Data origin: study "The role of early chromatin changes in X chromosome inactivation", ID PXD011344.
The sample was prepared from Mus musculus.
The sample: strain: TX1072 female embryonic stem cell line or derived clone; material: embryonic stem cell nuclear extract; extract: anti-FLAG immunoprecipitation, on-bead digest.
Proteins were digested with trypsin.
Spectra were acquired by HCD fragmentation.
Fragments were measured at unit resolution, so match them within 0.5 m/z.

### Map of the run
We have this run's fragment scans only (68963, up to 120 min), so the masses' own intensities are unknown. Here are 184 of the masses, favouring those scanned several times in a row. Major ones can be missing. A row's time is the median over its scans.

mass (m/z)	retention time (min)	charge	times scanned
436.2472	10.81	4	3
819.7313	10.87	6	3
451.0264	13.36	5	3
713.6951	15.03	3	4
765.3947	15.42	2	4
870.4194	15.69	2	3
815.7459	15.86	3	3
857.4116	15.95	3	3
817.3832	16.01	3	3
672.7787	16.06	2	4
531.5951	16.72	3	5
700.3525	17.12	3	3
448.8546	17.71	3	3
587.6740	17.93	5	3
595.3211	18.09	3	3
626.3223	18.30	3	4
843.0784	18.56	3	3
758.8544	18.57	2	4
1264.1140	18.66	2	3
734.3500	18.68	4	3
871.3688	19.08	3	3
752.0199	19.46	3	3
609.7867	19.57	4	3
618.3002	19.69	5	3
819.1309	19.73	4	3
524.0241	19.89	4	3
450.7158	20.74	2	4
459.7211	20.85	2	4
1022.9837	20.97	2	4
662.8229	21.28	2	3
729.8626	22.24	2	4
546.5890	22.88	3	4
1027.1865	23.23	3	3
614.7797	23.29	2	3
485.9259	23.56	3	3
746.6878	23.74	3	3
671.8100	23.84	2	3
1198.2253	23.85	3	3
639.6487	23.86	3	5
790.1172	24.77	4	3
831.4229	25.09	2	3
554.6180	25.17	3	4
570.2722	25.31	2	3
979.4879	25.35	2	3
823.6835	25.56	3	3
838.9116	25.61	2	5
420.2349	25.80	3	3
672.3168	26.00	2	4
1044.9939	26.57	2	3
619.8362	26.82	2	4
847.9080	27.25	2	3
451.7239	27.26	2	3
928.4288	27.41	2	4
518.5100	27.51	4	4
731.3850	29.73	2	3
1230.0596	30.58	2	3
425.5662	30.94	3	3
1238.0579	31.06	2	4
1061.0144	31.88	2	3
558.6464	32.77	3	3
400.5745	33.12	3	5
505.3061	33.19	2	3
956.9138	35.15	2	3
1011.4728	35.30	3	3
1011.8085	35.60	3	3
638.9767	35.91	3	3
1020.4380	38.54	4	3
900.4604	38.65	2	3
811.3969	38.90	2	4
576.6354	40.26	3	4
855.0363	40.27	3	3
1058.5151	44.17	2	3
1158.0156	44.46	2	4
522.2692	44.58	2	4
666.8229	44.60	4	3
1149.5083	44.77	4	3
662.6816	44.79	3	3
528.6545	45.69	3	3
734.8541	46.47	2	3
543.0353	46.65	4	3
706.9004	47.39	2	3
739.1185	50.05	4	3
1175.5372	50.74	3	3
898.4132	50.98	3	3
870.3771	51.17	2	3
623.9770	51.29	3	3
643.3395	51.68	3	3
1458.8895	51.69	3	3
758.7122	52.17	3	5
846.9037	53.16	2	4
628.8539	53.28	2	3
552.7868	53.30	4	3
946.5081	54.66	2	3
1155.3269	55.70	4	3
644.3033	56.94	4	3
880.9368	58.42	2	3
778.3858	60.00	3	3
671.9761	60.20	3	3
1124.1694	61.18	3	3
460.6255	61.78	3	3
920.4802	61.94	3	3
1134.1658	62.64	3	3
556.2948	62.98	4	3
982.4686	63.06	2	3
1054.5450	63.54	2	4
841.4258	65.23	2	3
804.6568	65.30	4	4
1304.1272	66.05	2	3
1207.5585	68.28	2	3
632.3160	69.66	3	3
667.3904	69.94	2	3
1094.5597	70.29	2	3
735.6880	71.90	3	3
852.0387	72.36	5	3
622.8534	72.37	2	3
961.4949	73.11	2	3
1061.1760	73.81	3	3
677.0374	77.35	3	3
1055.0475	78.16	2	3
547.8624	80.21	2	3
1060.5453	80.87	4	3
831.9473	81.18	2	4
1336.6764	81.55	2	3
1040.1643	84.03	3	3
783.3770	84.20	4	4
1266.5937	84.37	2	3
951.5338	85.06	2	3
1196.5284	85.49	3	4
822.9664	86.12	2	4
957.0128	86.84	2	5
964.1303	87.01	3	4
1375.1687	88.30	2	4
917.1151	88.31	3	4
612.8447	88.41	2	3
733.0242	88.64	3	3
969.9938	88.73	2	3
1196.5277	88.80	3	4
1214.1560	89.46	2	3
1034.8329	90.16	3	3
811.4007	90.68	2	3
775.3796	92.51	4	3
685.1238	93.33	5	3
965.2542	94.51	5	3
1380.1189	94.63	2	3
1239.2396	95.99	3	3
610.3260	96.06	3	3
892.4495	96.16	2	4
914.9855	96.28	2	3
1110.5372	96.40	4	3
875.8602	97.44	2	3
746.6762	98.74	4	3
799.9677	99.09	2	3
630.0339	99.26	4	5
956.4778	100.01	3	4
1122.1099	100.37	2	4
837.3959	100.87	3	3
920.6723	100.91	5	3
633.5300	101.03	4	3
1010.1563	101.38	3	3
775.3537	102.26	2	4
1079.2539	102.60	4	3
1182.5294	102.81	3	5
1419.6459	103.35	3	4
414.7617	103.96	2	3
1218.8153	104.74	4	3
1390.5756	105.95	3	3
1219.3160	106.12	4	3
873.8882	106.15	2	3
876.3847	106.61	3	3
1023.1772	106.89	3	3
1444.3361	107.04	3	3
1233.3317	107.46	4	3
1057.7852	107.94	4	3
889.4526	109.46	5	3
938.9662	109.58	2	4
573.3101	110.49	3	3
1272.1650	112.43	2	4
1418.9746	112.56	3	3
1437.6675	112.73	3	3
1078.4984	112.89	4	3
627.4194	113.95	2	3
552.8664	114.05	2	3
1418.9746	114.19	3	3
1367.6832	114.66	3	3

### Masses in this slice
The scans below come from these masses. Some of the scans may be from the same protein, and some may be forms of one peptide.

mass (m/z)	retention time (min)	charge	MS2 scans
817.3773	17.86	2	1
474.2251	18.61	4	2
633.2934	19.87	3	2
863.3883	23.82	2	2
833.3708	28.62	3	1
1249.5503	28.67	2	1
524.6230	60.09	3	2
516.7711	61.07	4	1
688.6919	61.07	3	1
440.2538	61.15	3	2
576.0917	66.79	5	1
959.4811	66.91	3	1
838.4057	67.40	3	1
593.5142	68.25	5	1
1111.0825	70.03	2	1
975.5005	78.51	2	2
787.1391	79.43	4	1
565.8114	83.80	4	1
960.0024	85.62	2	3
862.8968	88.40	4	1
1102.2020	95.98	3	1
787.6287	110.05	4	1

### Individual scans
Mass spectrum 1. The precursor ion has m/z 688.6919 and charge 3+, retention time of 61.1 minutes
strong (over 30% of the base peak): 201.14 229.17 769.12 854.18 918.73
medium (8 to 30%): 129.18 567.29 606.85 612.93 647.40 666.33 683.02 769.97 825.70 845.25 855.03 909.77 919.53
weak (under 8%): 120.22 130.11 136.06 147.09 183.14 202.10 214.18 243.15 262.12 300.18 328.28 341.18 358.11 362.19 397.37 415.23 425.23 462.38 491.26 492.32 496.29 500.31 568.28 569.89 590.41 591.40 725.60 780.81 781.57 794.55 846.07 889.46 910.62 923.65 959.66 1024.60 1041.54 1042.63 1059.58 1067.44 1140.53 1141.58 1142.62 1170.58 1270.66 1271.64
Ions assigned:
y(1)-H2O 129.18
imm. Y 136.06
y(1) 147.09
a(2) 201.14
b(2) 229.17
y(2) 262.12
b(3) 358.11
b(4) 415.23
y(3) 425.23
y(8)^2 462.38
y(4) 496.29
y(5) 567.29
y(5) 13C 568.28
y(16)-H2O^3 606.85
y(16)^3 612.93
y(6) 666.33
precursor-H2O^3 683.02
y(12)^2 725.60
y(13)^2 769.12
y(7) 794.55
y(14)^2 825.70
y(15)-H2O^2 or y(15)-NH3^2 845.25
y(15)^2 854.18
y(16)^2 918.73
b(17)^2 959.66
b(10) 1141.58
b(10) 13C 1142.62
b(11) 1270.66
b(11) 13C 1271.64
Putative peptide: DLEGLSQRLEEKVAAYDK (confident)

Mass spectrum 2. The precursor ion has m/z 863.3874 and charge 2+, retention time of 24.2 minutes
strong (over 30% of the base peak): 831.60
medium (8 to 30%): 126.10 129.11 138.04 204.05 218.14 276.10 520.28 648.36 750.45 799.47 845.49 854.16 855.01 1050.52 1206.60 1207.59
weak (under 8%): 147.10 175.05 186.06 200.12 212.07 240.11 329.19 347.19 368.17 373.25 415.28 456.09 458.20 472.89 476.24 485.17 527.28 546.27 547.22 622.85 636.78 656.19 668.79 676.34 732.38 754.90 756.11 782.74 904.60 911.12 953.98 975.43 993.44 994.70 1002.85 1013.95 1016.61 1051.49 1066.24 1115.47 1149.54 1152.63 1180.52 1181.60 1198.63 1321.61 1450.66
Ions assigned:
y(1)-H2O 129.11
y(1) 147.10
y(2)-H2O 200.12
y(2) 218.14
b(2) 276.10
y(3)-H2O 329.19
y(3) 347.19
y(4)-H2O 458.20
y(4) 476.24
b(4) 520.28
y(5) 547.22
y(6) 648.36
b(6) 676.34
y(15)^2 799.47
precursor-H2O^2 854.16
y(9)-H2O 975.43
y(9) 993.44
y(10) 1050.52
y(10) 13C 1051.49
y(11) 1149.54
y(12) 1206.60
y(12) 13C 1207.59
y(13) 1321.61
y(14) 1450.66
Putative peptide: KM(+15.99)EDGVGCLETAEEAK (confident)

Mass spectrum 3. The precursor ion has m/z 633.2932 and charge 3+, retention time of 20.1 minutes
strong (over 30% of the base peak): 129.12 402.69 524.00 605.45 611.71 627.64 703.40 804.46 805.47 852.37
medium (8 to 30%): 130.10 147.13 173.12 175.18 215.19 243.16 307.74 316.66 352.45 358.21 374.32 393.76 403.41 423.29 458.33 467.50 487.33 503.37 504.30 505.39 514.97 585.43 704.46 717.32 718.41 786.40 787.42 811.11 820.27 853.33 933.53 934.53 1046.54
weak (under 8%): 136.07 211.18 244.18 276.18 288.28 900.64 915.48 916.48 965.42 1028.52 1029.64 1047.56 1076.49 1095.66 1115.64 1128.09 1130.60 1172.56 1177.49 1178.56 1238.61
Ions assigned:
y(1) 175.18
b(2)-NH3 243.16
y(5)^2 316.66
y(6)^2 352.45
y(3) 374.32
y(7)^2 402.69
y(8)-H2O^2 458.33
y(8)^2 467.50
b(4)-NH3 487.33
y(4) 503.37
y(9)-H2O^2 514.97
y(9)^2 524.00
precursor-H2O^3 627.64
y(6) 703.40
y(6) 13C 704.46
b(7) 717.32
y(7)-H2O 786.40
y(7) 804.46
y(7) 13C 805.47
y(15)-H2O^2 811.11
y(15)^2 820.27
b(8) 852.37
b(8) 13C 853.33
y(8)-H2O 915.48
y(8) 933.53
y(8) 13C 934.53
b(9) 965.42
y(9)-H2O 1028.52
y(9)-H2O 13C 1029.64
y(9) 1046.54
y(9) 13C 1047.56
b(10)-H2O 1076.49
b(11)-H2O 1177.49
y(11) 1238.61
Putative peptide: KMEDGVGC(+31.99)LETAEEAKR (probable)

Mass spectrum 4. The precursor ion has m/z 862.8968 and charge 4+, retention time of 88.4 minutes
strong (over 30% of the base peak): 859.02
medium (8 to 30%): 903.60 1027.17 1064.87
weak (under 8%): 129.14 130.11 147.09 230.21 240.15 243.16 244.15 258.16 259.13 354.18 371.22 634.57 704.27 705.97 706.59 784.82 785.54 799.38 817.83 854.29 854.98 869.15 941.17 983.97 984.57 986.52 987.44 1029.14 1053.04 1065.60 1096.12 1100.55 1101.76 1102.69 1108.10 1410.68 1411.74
Ions assigned:
y(1)-H2O 129.14
y(1) 147.09
b(3) 371.22
y(10)^2 634.57
y(17)^3 704.27
b(12)^2 705.97
y(19)^3 784.82
y(24)^3 983.97
b(17)^2 1027.17
y(26)^3 1064.87
Putative peptide: QELEEICHDLEARVEEEEERCQYLQAEK (probable)

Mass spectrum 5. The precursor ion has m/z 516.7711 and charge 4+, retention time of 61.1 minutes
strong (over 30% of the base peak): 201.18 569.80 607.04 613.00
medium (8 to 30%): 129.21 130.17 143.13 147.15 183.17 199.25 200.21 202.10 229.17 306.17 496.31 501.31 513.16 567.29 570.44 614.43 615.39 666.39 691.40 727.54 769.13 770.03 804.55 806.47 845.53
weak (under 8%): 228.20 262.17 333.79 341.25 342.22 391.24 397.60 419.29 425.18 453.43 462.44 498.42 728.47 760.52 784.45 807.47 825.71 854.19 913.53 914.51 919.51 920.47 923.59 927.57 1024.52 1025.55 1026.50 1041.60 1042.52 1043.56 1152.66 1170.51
The same neutral mass as scan 1, in a different charge state and at about the same time. Recurring here: scan 1's y(4), y(5), y(6), y(8)^2, y(13)^2, y(14)^2, y(15)^2 and y(16)^3.
Ions assigned:
y(1)-H2O 129.21
y(1) 147.15
a(2) 201.18
b(2) 229.17
y(2) 262.17
y(6)^2 333.79
y(3) 425.18
y(8)^2 462.44
y(4) 496.31
y(13)^3 513.16
y(5) 567.29
y(15)^3 569.80
y(16)-H2O^3 or y(16)-NH3^3 607.04
y(16)^3 613.00
y(6) 666.39
y(13)^2 769.13
y(14)^2 825.71
y(15)^2 854.19
y(8) 923.59
Putative peptide: DLEGLSQRLEEKVAAYDK (confident)

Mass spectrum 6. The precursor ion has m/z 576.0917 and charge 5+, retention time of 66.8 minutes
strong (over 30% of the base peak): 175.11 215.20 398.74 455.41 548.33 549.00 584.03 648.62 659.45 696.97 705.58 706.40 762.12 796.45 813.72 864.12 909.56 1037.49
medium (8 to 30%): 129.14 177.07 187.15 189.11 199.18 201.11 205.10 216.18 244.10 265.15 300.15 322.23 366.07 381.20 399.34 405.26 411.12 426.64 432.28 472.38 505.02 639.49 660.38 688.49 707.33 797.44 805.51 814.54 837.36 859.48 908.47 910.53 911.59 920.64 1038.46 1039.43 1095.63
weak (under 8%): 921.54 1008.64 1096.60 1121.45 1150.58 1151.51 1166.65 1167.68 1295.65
Ions assigned:
y(1) 175.11
y(6)^2 398.74
y(3) 432.28
y(8)^2 505.02
y(9)^2 548.33
y(10)^2 584.03
y(11)^2 648.62
y(5) 659.45
y(5) 13C 660.38
y(12)^2 705.58
y(13)^2 762.12
y(6) 796.45
y(6) 13C 797.44
y(14)^2 813.72
b(7) 837.36
y(15)^2 864.12
b(8) 908.47
y(7) 909.56
y(7) 13C 910.53
y(16)^2 920.64
y(8) 1008.64
b(9) 1037.49
b(9) 13C 1038.46
y(9) 1095.63
y(9) 13C 1096.60
b(10) 1150.58
y(11) 1295.65
Putative peptide: FSKVEDMAELTCLNEASVLHNLKER (confident)

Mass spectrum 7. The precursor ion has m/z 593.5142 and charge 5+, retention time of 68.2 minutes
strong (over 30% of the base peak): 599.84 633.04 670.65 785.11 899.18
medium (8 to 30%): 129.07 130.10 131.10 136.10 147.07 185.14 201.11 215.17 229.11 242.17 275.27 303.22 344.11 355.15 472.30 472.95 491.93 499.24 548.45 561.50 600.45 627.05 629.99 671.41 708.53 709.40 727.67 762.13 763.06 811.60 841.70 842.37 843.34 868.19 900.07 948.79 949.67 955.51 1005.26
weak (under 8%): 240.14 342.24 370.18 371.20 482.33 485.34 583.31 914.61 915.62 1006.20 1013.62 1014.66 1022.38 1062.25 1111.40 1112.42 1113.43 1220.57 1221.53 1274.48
Ions assigned:
y(1)-H2O 129.07
y(1) 147.07
b(2) 242.17
y(2) 275.27
a(3) 342.24
b(3) 370.18
b(4)-NH3 482.33
y(12)^3 485.34
b(4) 499.24
y(14)^3 561.50
y(15)^3 599.84
y(16)^3 633.04
y(17)^3 670.65
y(12)^2 727.67
y(13)^2 785.11
y(14)^2 841.70
b(7) 842.37
b(7) 13C 843.34
y(15)^2 899.18
y(16)^2 948.79
b(8) 955.51
y(17)^2 1005.26
Putative peptide: LQQELDDLLVDLDHQRQSVSNLEKK (confident)

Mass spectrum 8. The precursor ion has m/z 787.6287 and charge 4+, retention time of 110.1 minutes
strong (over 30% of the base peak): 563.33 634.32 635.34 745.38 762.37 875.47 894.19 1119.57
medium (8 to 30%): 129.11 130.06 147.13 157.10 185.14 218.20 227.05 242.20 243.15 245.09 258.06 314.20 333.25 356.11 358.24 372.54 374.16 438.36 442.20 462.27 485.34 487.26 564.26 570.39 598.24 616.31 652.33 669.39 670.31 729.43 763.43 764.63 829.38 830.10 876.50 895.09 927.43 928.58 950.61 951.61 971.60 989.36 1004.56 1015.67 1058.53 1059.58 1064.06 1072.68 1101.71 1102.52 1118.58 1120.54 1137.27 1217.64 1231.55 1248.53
Ions assigned:
y(1)-H2O 129.11
y(1) 147.13
a(2) 157.10
b(2) 185.14
y(2) 218.20
b(3) 314.20
y(3) 333.25
y(8)^2 438.36
b(4) 442.20
y(4) 462.27
y(5) 563.33
y(5) 13C 564.26
b(5) 570.39
y(6)-H2O 616.31
y(6) 634.32
y(6) 13C 635.34
b(6)-NH3 652.33
b(6) 669.39
y(7)-NH3 or y(13)^2 745.38
y(7) 762.37
y(7) 13C 763.43
b(14)^2 829.38
y(8) 875.47
y(8) 13C 876.50
b(15)^2 894.19
b(8) 927.43
b(16)^2 950.61
y(9) 1004.56
b(9) 1058.53
b(9) 13C 1059.58
b(18)^2 1072.68
y(10) 1119.57
y(10) 13C 1120.54
b(19)^2 1137.27
y(11) 1248.53
Putative peptide: ALEQQVEEMKTQLEELEDELQATEDAK (confident)

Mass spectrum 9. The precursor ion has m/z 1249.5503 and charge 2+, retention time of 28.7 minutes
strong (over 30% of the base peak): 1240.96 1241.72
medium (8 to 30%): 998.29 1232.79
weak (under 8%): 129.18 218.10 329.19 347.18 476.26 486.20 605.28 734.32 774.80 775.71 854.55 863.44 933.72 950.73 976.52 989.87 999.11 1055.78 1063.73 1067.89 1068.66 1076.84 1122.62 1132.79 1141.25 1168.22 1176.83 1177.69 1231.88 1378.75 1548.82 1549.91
Ions assigned:
y(2) 218.10
y(3)-H2O 329.19
y(3) 347.18
y(4) 476.26
b(4)-H2O 486.20
y(5) 605.28
y(6) 734.32
y(7) 863.44
y(15)^2 933.72
y(8) 976.52
y(16)^2 998.29
y(17)^2 1055.78
b(18)^2 1141.25
precursor-H2O^2 1240.96
Putative peptide: QMEDEKNSFREQLEEEEEAK (confident)

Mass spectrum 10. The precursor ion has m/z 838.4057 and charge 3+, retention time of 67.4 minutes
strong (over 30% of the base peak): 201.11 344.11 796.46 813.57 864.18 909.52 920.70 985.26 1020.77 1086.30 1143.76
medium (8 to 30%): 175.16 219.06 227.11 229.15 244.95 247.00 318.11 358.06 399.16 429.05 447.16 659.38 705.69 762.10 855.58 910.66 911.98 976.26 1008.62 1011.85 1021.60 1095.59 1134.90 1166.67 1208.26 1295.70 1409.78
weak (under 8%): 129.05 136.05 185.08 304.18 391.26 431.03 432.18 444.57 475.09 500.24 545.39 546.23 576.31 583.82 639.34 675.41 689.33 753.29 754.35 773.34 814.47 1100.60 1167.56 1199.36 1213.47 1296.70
Ions assigned: none made
Putative peptide: unidentified

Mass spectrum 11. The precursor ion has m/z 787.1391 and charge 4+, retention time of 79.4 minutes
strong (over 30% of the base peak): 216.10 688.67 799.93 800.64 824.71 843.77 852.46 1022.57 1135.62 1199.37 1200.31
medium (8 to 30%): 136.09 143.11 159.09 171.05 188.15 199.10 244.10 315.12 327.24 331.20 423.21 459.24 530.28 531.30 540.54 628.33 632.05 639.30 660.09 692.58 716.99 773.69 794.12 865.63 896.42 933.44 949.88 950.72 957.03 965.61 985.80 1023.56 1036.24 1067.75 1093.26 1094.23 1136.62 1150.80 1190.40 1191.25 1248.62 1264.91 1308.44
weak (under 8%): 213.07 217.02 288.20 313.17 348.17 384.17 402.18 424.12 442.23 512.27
Ions assigned:
a(2) 188.15
b(2)-NH3 199.10
b(2) 216.10
b(3)-H2O 313.17
b(3) 331.20
y(3) 423.21
b(4)-NH3 442.23
b(4) 459.24
b(5) 530.28
y(5) 639.30
y(22)^3 799.93
y(23)^3 843.77
y(7) 852.46
y(25)^3 896.42
y(8) 965.61
y(18)^2 985.80
y(9) 1022.57
y(9) 13C 1023.56
y(19)^2 1036.24
y(20)^2 1093.26
y(10) 1135.62
y(10) 13C 1136.62
y(21)^2 1150.80
y(22)^2 1199.37
y(11) 1248.62
y(23)^2 1264.91
y(24)^2 1308.44
Putative peptide: NTDQASMPDNTAAQKVSHLLGINVTDFTR selected as M+1 (likely); NTDQASMPDN(+0.98)TAAQKVSHLLGINVTDFTR (unlikely)
Either deamidation, or the instrument picked a heavier isotope.

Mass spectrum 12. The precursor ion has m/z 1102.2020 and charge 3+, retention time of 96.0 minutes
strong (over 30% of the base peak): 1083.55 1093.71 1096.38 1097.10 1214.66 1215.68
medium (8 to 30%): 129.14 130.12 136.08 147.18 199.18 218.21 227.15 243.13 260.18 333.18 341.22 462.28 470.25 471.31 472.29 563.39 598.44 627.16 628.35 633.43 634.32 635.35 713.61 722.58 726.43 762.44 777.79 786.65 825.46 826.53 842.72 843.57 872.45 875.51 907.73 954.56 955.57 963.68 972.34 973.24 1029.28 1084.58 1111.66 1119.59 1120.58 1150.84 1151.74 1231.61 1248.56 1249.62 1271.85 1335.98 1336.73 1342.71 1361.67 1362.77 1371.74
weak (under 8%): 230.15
Compared with scan 8, the neutral mass is about 157.10 Da heavier. The peaks in common include scan 8's y(3), y(4), y(5), y(6), y(7), y(8), y(10) and y(11). Moved by the same mass, divided by the ion's charge: that scan's b(16)^2 to 1029.28 (b(17)^2 here), b(19)^2 to 1215.68 (b(20)^2 here).
Ions assigned:
a(1) or y(1)-H2O 129.14
y(1) 147.18
y(2) 218.21
y(3) 333.18
b(3) 341.22
y(4) 462.28
b(4) 470.25
y(5) 563.39
b(5) 598.44
y(6) 634.32
y(6) 13C 635.35
b(12)^2 722.58
b(6) 726.43
y(7) 762.44
b(7) 825.46
b(14)^2 843.57
y(8) 875.51
b(8) 954.56
b(8) 13C 955.57
b(16)-H2O^2 963.68
b(17)^2 1029.28
b(9) 1083.55
b(9) 13C 1084.58
b(18)^2 1093.71
precursor-H2O^3 1096.38
y(19)^2 1111.66
y(10) 1119.59
y(10) 13C 1120.58
b(10) 1214.66
b(20)^2 1215.68
y(11)-NH3 or y(21)-H2O^2 1231.61
y(11) 1248.56
y(11) 13C 1249.62
b(11) 1342.71
y(12) 1361.67
y(12) 13C 1362.77
b(23)^2 1371.74
Putative peptide: RALEQQVEEMKTQ(+0.98)LEELEDELQATEDAK (likely); RALEQQVEEMKTQLEELEDELQATEDAK selected as M+1 (unlikely)
Either deamidation, or the instrument picked a heavier isotope.

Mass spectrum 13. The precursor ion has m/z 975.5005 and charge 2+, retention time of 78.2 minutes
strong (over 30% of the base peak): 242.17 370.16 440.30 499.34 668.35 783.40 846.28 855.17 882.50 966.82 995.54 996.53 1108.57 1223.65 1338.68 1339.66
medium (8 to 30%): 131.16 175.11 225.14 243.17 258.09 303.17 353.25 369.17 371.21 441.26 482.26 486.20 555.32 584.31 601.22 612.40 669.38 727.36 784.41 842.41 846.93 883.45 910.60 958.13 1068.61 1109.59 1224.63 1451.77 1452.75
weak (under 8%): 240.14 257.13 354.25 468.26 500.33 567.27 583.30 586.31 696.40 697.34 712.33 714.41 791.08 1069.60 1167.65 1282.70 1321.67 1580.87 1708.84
Relative to scan 7, the neutral mass is about 1013.55 Da lighter. Shared peaks include that scan's b(2), b(3), b(4) and b(7).
Ions assigned:
y(1) 175.11
b(2)-NH3 225.14
b(2) 242.17
y(2) 303.17
b(3)-NH3 353.25
b(3) 370.16
y(3) 440.30
y(3) 13C 441.26
b(4)-NH3 482.26
b(4) 499.34
b(4) 13C 500.33
y(4) 555.32
a(5) 584.31
b(5) 612.40
y(5) 668.35
y(5) 13C 669.38
b(6) 727.36
y(6) 783.40
y(6) 13C 784.41
y(13)^2 791.08
b(7) 842.41
y(14)^2 855.17
y(7) 882.50
y(7) 13C 883.45
precursor-H2O^2 966.82
y(8) 995.54
y(8) 13C 996.53
b(9) 1068.61
b(9) 13C 1069.60
y(9) 1108.57
y(9) 13C 1109.59
b(10) 1167.65
y(10) 1223.65
y(10) 13C 1224.63
b(11) 1282.70
y(11)-NH3 1321.67
y(11) 1338.68
y(11) 13C 1339.66
y(12) 1451.77
y(12) 13C 1452.75
y(13) 1580.87
y(14) 1708.84
Putative peptide: LQQELDDLLVDLDHQR (confident)

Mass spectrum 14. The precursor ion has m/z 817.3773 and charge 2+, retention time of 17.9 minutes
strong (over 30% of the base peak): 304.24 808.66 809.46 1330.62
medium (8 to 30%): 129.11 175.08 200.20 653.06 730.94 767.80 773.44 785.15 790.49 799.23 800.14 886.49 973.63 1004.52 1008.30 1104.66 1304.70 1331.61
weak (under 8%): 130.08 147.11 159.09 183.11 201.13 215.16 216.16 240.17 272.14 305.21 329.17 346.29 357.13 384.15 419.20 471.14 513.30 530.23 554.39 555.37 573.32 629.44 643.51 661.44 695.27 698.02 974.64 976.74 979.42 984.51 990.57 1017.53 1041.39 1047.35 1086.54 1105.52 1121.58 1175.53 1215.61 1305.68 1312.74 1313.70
Ions assigned:
y(1) 175.08
a(2) 200.20
y(2) 304.24
b(3) 384.15
y(3) 419.20
b(4) 513.30
y(4)-H2O 530.23
y(5)-H2O 643.51
y(5) 661.44
b(6) 773.44
y(6) 790.49
precursor-H2O^2 808.66
b(8) 973.63
b(8) 13C 974.64
y(8) 990.57
b(9) 1086.54
y(9)-NH3 1104.66
y(9)-NH3 13C 1105.52
y(9) 1121.58
b(10) 1215.61
b(11)-H2O 1312.74
b(11)-NH3 1313.70
b(11) 1330.62
b(11) 13C 1331.61
Putative peptide: QVREMEAELEDER (confident)

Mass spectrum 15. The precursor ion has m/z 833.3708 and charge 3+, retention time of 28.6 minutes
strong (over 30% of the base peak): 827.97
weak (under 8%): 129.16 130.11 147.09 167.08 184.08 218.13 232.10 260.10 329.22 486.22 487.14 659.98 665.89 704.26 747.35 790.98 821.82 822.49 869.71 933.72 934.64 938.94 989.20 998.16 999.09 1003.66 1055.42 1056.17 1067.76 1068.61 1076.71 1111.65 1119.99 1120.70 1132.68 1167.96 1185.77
The same neutral mass as scan 9, at another charge and at about the same time. The peaks in common include that scan's y(2), y(15)^2 and y(16)^2.
Ions assigned:
y(1)-H2O 129.16
y(1) 147.09
y(2) 218.13
y(14)^2 869.71
y(15)^2 933.72
y(16)^2 998.16
y(18)^2 1119.99
y(19)^2 1185.77
Putative peptide: QMEDEKNSFREQLEEEEEAK (probable)

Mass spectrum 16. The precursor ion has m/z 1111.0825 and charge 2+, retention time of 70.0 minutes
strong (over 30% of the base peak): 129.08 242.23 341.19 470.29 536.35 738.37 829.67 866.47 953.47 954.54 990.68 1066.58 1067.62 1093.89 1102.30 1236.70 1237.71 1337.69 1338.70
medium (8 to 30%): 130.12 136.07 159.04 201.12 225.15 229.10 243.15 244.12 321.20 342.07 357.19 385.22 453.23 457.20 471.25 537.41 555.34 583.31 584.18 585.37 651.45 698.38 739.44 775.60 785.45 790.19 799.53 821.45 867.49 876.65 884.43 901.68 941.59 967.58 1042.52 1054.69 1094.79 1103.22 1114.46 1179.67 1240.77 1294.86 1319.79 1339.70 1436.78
Ions assigned:
y(1)-H2O 129.08
b(2)-NH3 225.15
b(2) 242.23
y(3) 321.20
b(3) 341.19
b(4)-NH3 453.23
b(4) 470.29
b(4) 13C 471.25
y(5) 536.35
a(5) 555.34
b(5) 583.31
y(6) 651.45
b(6) 698.38
y(7) 738.37
y(7) 13C 739.44
b(7) 785.45
y(8) 866.47
y(17)^2 876.65
b(8) 884.43
y(9) 953.47
y(9) 13C 954.54
b(9)-H2O 967.58
y(19)^2 990.68
b(10) 1042.52
y(20)^2 1054.69
y(10) 1066.58
y(10) 13C 1067.62
precursor-H2O^2 1102.30
y(11) 1179.67
y(12) 1236.70
y(12) 13C 1237.71
a(12) 1240.77
y(13)-H2O 1319.79
y(13) 1337.69
y(13) 13C 1338.70
y(14) 1436.78
Putative peptide: LQVELDSVTGLLSQSDSKSSK (confident)

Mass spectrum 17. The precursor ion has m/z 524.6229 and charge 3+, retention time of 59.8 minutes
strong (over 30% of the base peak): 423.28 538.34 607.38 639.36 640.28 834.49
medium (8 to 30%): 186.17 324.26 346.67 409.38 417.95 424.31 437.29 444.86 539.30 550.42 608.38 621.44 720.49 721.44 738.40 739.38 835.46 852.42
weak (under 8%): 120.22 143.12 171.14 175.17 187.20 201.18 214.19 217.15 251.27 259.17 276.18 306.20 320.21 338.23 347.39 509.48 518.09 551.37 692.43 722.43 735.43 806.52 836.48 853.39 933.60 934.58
Ions assigned:
imm. F 120.22
y(1) 175.17
y(2)-NH3 259.17
y(2) 276.18
b(3)-H2O 306.20
y(5)^2 320.21
b(3) 324.26
b(8)^2 or y(7)-H2O^2 417.95
y(3) 423.28
y(3) 13C 424.31
b(4) 437.29
b(10)^2 518.09
y(4) 538.34
y(4) 13C 539.30
b(5) 550.42
b(5) 13C 551.37
b(6) 607.38
b(6) 13C 608.38
y(5)-H2O 621.44
y(5) 639.36
y(5) 13C 640.28
b(7) 720.49
y(6) 738.40
y(6) 13C 739.38
b(8) 834.49
b(8) 13C 835.46
y(7) 852.42
y(7) 13C 853.39
b(9) 933.60
b(9) 13C 934.58
Putative peptide: VSHLLGINVTDFTR (confident)

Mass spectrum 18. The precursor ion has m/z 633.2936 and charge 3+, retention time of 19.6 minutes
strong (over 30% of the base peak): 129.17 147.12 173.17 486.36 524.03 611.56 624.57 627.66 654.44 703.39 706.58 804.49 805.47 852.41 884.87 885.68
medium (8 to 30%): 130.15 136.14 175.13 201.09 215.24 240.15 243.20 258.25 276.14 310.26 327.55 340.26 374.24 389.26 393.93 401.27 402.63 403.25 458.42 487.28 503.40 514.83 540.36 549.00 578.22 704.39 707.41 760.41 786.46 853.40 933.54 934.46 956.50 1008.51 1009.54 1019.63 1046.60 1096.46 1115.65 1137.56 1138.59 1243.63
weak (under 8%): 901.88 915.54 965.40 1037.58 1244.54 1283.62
The same precursor as scan 3. Recurring here: scan 3's y(1), y(3), y(4), y(6), y(7), y(8), y(9) and y(9)^2.
Ions assigned:
y(1) 175.13
b(2)-NH3 243.20
y(3) 374.24
b(3) 389.26
y(8)-H2O^2 458.42
y(4) 503.40
y(9)-H2O^2 514.83
y(9)^2 524.03
precursor-H2O^3 627.66
y(6) 703.39
y(6) 13C 704.39
y(7)-H2O 786.46
y(7) 804.49
y(7) 13C 805.47
b(8) 852.41
b(8) 13C 853.40
y(16)^2 885.68
y(8)-H2O 915.54
y(8) 933.54
y(8) 13C 934.46
b(9) 965.40
y(9) 1046.60
Putative peptide: KMEDGVGC(+31.99)LETAEEAKR (likely)

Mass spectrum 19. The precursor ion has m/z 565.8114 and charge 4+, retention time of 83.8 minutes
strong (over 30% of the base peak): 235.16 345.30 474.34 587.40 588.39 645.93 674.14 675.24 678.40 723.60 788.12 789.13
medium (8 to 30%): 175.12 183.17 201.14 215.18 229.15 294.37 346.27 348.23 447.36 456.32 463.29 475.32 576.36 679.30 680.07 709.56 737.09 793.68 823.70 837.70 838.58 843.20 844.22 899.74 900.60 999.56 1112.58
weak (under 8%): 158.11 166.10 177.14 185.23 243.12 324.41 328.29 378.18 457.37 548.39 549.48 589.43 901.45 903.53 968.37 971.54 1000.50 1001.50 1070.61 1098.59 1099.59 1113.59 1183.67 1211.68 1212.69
Ions assigned:
y(1)-NH3 158.11
y(1) 175.12
a(2) 201.14
b(2) 229.15
y(5)^2 294.37
y(3)-NH3 328.29
y(3) 345.30
y(4)-H2O 456.32
b(4) 463.29
y(4) 474.34
y(4) 13C 475.32
a(5) 548.39
b(5) 576.36
y(5) 587.40
y(5) 13C 588.39
y(17)^3 645.93
y(18)^3 678.40
y(13)^2 737.09
b(14)^2 788.12
y(14)^2 793.68
b(15)^2 837.70
y(15)^2 843.20
y(16)^2 899.74
b(8) 903.53
y(10)-H2O 1098.59
y(11)-H2O 1211.68
Putative peptide: LDPHLVLDQLRCNGVLEGIR (confident)

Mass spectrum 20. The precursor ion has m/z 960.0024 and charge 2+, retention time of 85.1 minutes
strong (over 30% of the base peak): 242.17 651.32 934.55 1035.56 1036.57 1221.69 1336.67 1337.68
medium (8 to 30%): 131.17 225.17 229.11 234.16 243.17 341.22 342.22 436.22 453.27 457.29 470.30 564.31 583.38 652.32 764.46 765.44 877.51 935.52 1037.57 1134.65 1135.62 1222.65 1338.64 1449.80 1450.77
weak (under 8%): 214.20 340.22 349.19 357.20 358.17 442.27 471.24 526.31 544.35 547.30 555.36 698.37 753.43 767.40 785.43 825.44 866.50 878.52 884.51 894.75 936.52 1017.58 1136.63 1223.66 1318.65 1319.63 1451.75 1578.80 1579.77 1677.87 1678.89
Compared with scan 16, the neutral mass is about 302.16 Da lighter. Shared peaks include that scan's b(2), b(3), b(4), b(5), b(6), b(7) and b(8). Moved by the same mass: scan 16's y(5) to 234.16 (y(2) here), y(6) to 349.19 (y(3) here), y(7) to 436.22 (y(4) here), y(8) to 564.31 (y(5) here), y(9) to 651.32 (y(6) here).
Ions assigned:
a(2) 214.20
b(2)-NH3 225.17
y(2) 234.16
b(2) 242.17
b(3) 341.22
y(3) 349.19
y(4) 436.22
a(4) 442.27
b(4)-NH3 453.27
b(4) 470.30
b(4) 13C 471.24
y(5)-NH3 547.30
a(5) 555.36
y(5) 564.31
b(5) 583.38
y(6) 651.32
y(6) 13C 652.32
b(6) 698.37
y(7) 764.46
y(7) 13C 765.44
b(7)-H2O 767.40
b(7) 785.43
b(8)-H2O 866.50
y(8) 877.51
y(8) 13C 878.52
b(8) 884.51
y(9) 934.55
y(9) 13C 935.52
y(10)-H2O 1017.58
y(10) 1035.56
y(10) 13C 1036.57
y(11) 1134.65
y(11) 13C 1135.62
y(12) 1221.69
y(12) 13C 1222.65
y(13)-H2O 1318.65
y(13)-NH3 1319.63
y(13) 1336.67
y(13) 13C 1337.68
y(14) 1449.80
y(14) 13C 1450.77
y(15) 1578.80
y(15) 13C 1579.77
y(16) 1677.87
Putative peptide: LQVELDSVTGLLSQSDSK (confident)

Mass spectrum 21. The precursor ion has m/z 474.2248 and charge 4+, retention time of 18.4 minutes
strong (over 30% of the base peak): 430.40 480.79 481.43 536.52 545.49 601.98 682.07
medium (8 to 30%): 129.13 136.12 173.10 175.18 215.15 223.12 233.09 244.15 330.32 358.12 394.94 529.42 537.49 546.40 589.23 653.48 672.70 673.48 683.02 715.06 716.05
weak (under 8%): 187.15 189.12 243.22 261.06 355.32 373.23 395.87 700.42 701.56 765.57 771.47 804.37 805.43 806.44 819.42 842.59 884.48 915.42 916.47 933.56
Ions assigned:
y(1) 175.18
a(2) 233.09
b(2)-H2O 243.22
b(2) 261.06
y(5)^2 330.32
b(3)-H2O or y(9)-H2O^3 358.12
y(7)^2 430.40
y(8)^2 480.79
y(9)-H2O^2 536.52
y(9)^2 or y(15)^3 545.49
b(6) 589.23
y(10)^2 601.98
y(11)^2 653.48
y(12)^2 682.07
y(6)-NH3 771.47
b(8) 805.43
b(8) 13C 806.44
Putative peptide: MEDGVGCLETAEEAKRR (confident)

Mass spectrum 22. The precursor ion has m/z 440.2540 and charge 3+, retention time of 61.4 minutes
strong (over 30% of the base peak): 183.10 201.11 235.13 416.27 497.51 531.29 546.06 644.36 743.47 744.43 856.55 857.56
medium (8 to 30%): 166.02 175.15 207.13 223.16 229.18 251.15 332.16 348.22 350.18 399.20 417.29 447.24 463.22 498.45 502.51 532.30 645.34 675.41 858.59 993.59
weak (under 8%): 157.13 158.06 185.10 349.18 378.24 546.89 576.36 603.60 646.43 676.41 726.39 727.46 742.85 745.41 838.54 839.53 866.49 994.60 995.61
Against scan 19, this peptide measures about 941.48 Da lighter. Recurring here: scan 19's b(2), b(4), b(5) and y(1). Shifted by that mass, divided by the ion's charge: scan 19's y(17)^3 to 332.16 (y(8)^3 here).
Ions assigned:
y(1)-H2O 157.13
y(1) 175.15
a(2) 201.11
b(2) 229.18
y(8)^3 332.16
y(3)-NH3 399.20
y(3) 416.27
y(3) 13C 417.29
b(4) 463.22
y(8)^2 497.51
y(4) 531.29
y(4) 13C 532.30
y(9)^2 546.06
b(5) 576.36
y(10)^2 603.60
y(5) 644.36
y(5) 13C 645.34
b(6) 675.41
y(6)-NH3 726.39
y(6)-NH3 13C 727.46
y(6) 743.47
y(6) 13C 744.43
y(7)-H2O 838.54
y(7)-NH3 839.53
y(7) 856.55
y(7) 13C 857.56
y(8) 993.59
y(8) 13C 994.60
Putative peptide: LDPHLVLDQLR (confident)

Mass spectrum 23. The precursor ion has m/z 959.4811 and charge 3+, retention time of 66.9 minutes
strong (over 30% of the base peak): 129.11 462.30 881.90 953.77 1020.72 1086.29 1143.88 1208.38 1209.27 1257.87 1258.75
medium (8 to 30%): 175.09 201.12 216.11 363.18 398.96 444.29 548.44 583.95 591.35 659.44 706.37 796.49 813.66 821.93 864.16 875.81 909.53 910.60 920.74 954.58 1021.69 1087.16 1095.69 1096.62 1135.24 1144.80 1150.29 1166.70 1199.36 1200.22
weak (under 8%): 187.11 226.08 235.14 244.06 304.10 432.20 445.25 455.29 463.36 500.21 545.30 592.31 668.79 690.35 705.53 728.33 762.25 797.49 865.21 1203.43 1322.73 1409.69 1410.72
The same neutral mass as scan 6, in a different charge state and at about the same time. Shared peaks include scan 6's y(9), y(9)^2, y(10)^2, y(12)^2, y(13)^2, y(14)^2, y(15)^2 and y(16)^2.
Ions assigned:
y(1) 175.09
b(2) 235.14
y(2) 304.10
b(3) 363.18
y(6)^2 398.96
y(3) 432.20
b(4)-H2O 444.29
b(4) 462.30
b(4) 13C 463.36
y(4) 545.30
y(9)^2 548.44
y(10)^2 583.95
b(5) 591.35
y(5) 659.44
b(12)-H2O^2 668.79
y(12)^2 705.53
b(6) 706.37
y(13)^2 762.25
y(6) 796.49
y(6) 13C 797.49
y(14)^2 813.66
y(15)^2 864.16
y(23)^3 881.90
y(7) 909.53
y(16)^2 920.74
precursor-H2O^3 953.77
y(18)^2 1020.72
y(19)^2 1086.29
y(9) 1095.69
y(9) 13C 1096.62
y(20)^2 1143.88
y(10) 1166.70
y(21)^2 1208.38
y(22)^2 1257.87
y(12) 1409.69
y(12) 13C 1410.72
Putative peptide: FSKVEDMAELTCLNEASVLHNLKER (confident)

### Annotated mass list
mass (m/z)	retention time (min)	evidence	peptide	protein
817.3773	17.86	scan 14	QVREMEAELEDER	Myh9
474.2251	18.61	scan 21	MEDGVGCLETAEEAKRR	Myh9
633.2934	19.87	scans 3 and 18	KMEDGVGC(+31.99)LETAEEAKR	Myh9
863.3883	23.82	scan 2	KM(+15.99)EDGVGCLETAEEAK	Myh9
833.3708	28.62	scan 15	QMEDEKNSFREQLEEEEEAK	Myh9
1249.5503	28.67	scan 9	QMEDEKNSFREQLEEEEEAK	Myh9
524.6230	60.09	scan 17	VSHLLGINVTDFTR	Myh9
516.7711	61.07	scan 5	DLEGLSQRLEEKVAAYDK	Myh9
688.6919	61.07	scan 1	DLEGLSQRLEEKVAAYDK	Myh9
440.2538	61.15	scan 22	LDPHLVLDQLR	Myh9 (or a close relative)
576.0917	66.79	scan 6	FSKVEDMAELTCLNEASVLHNLKER	Myh9
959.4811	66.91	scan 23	FSKVEDMAELTCLNEASVLHNLKER	Myh9
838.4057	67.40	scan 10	unassigned	-
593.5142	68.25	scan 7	LQQELDDLLVDLDHQRQSVSNLEKK	Myh9
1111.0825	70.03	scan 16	LQVELDSVTGLLSQSDSKSSK	Myh9
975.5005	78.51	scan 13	LQQELDDLLVDLDHQR	Myh9
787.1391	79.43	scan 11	NTDQASMPDNTAAQKVSHLLGINVTDFTR selected as M+1 (uncertain)	Myh9, if the peptide is right
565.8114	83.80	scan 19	LDPHLVLDQLRCNGVLEGIR	Myh9 (or a close relative)
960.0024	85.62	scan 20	LQVELDSVTGLLSQSDSK	Myh9
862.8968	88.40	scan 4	QELEEICHDLEARVEEEEERCQYLQAEK	Myh9
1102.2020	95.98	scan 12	RALEQQVEEMKTQ(+0.98)LEELEDELQATEDAK (uncertain)	Myh9
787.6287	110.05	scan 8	ALEQQVEEMKTQLEELEDELQATEDAK	Myh9

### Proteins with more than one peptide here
- Scans 1, 2, 3, 4, 5, 6, 7, 8, 9, 12, 13, 14, 15, 16, 17, 19, 20, 21, 22 and 23: 17 peptides of Myosin-9 (Myh9, Q8VDD5). These scans cover residues 80-104, 374-387, 683-702, 911-938, 1278-1298, 1333-1352, 1372-1389, 1393-1410, 1418-1442, 1528-1555 and 1590-1602 of its 1960 residues. 2 of the peptides could also come from a close relative. Scans 11 and 18 may belong here too.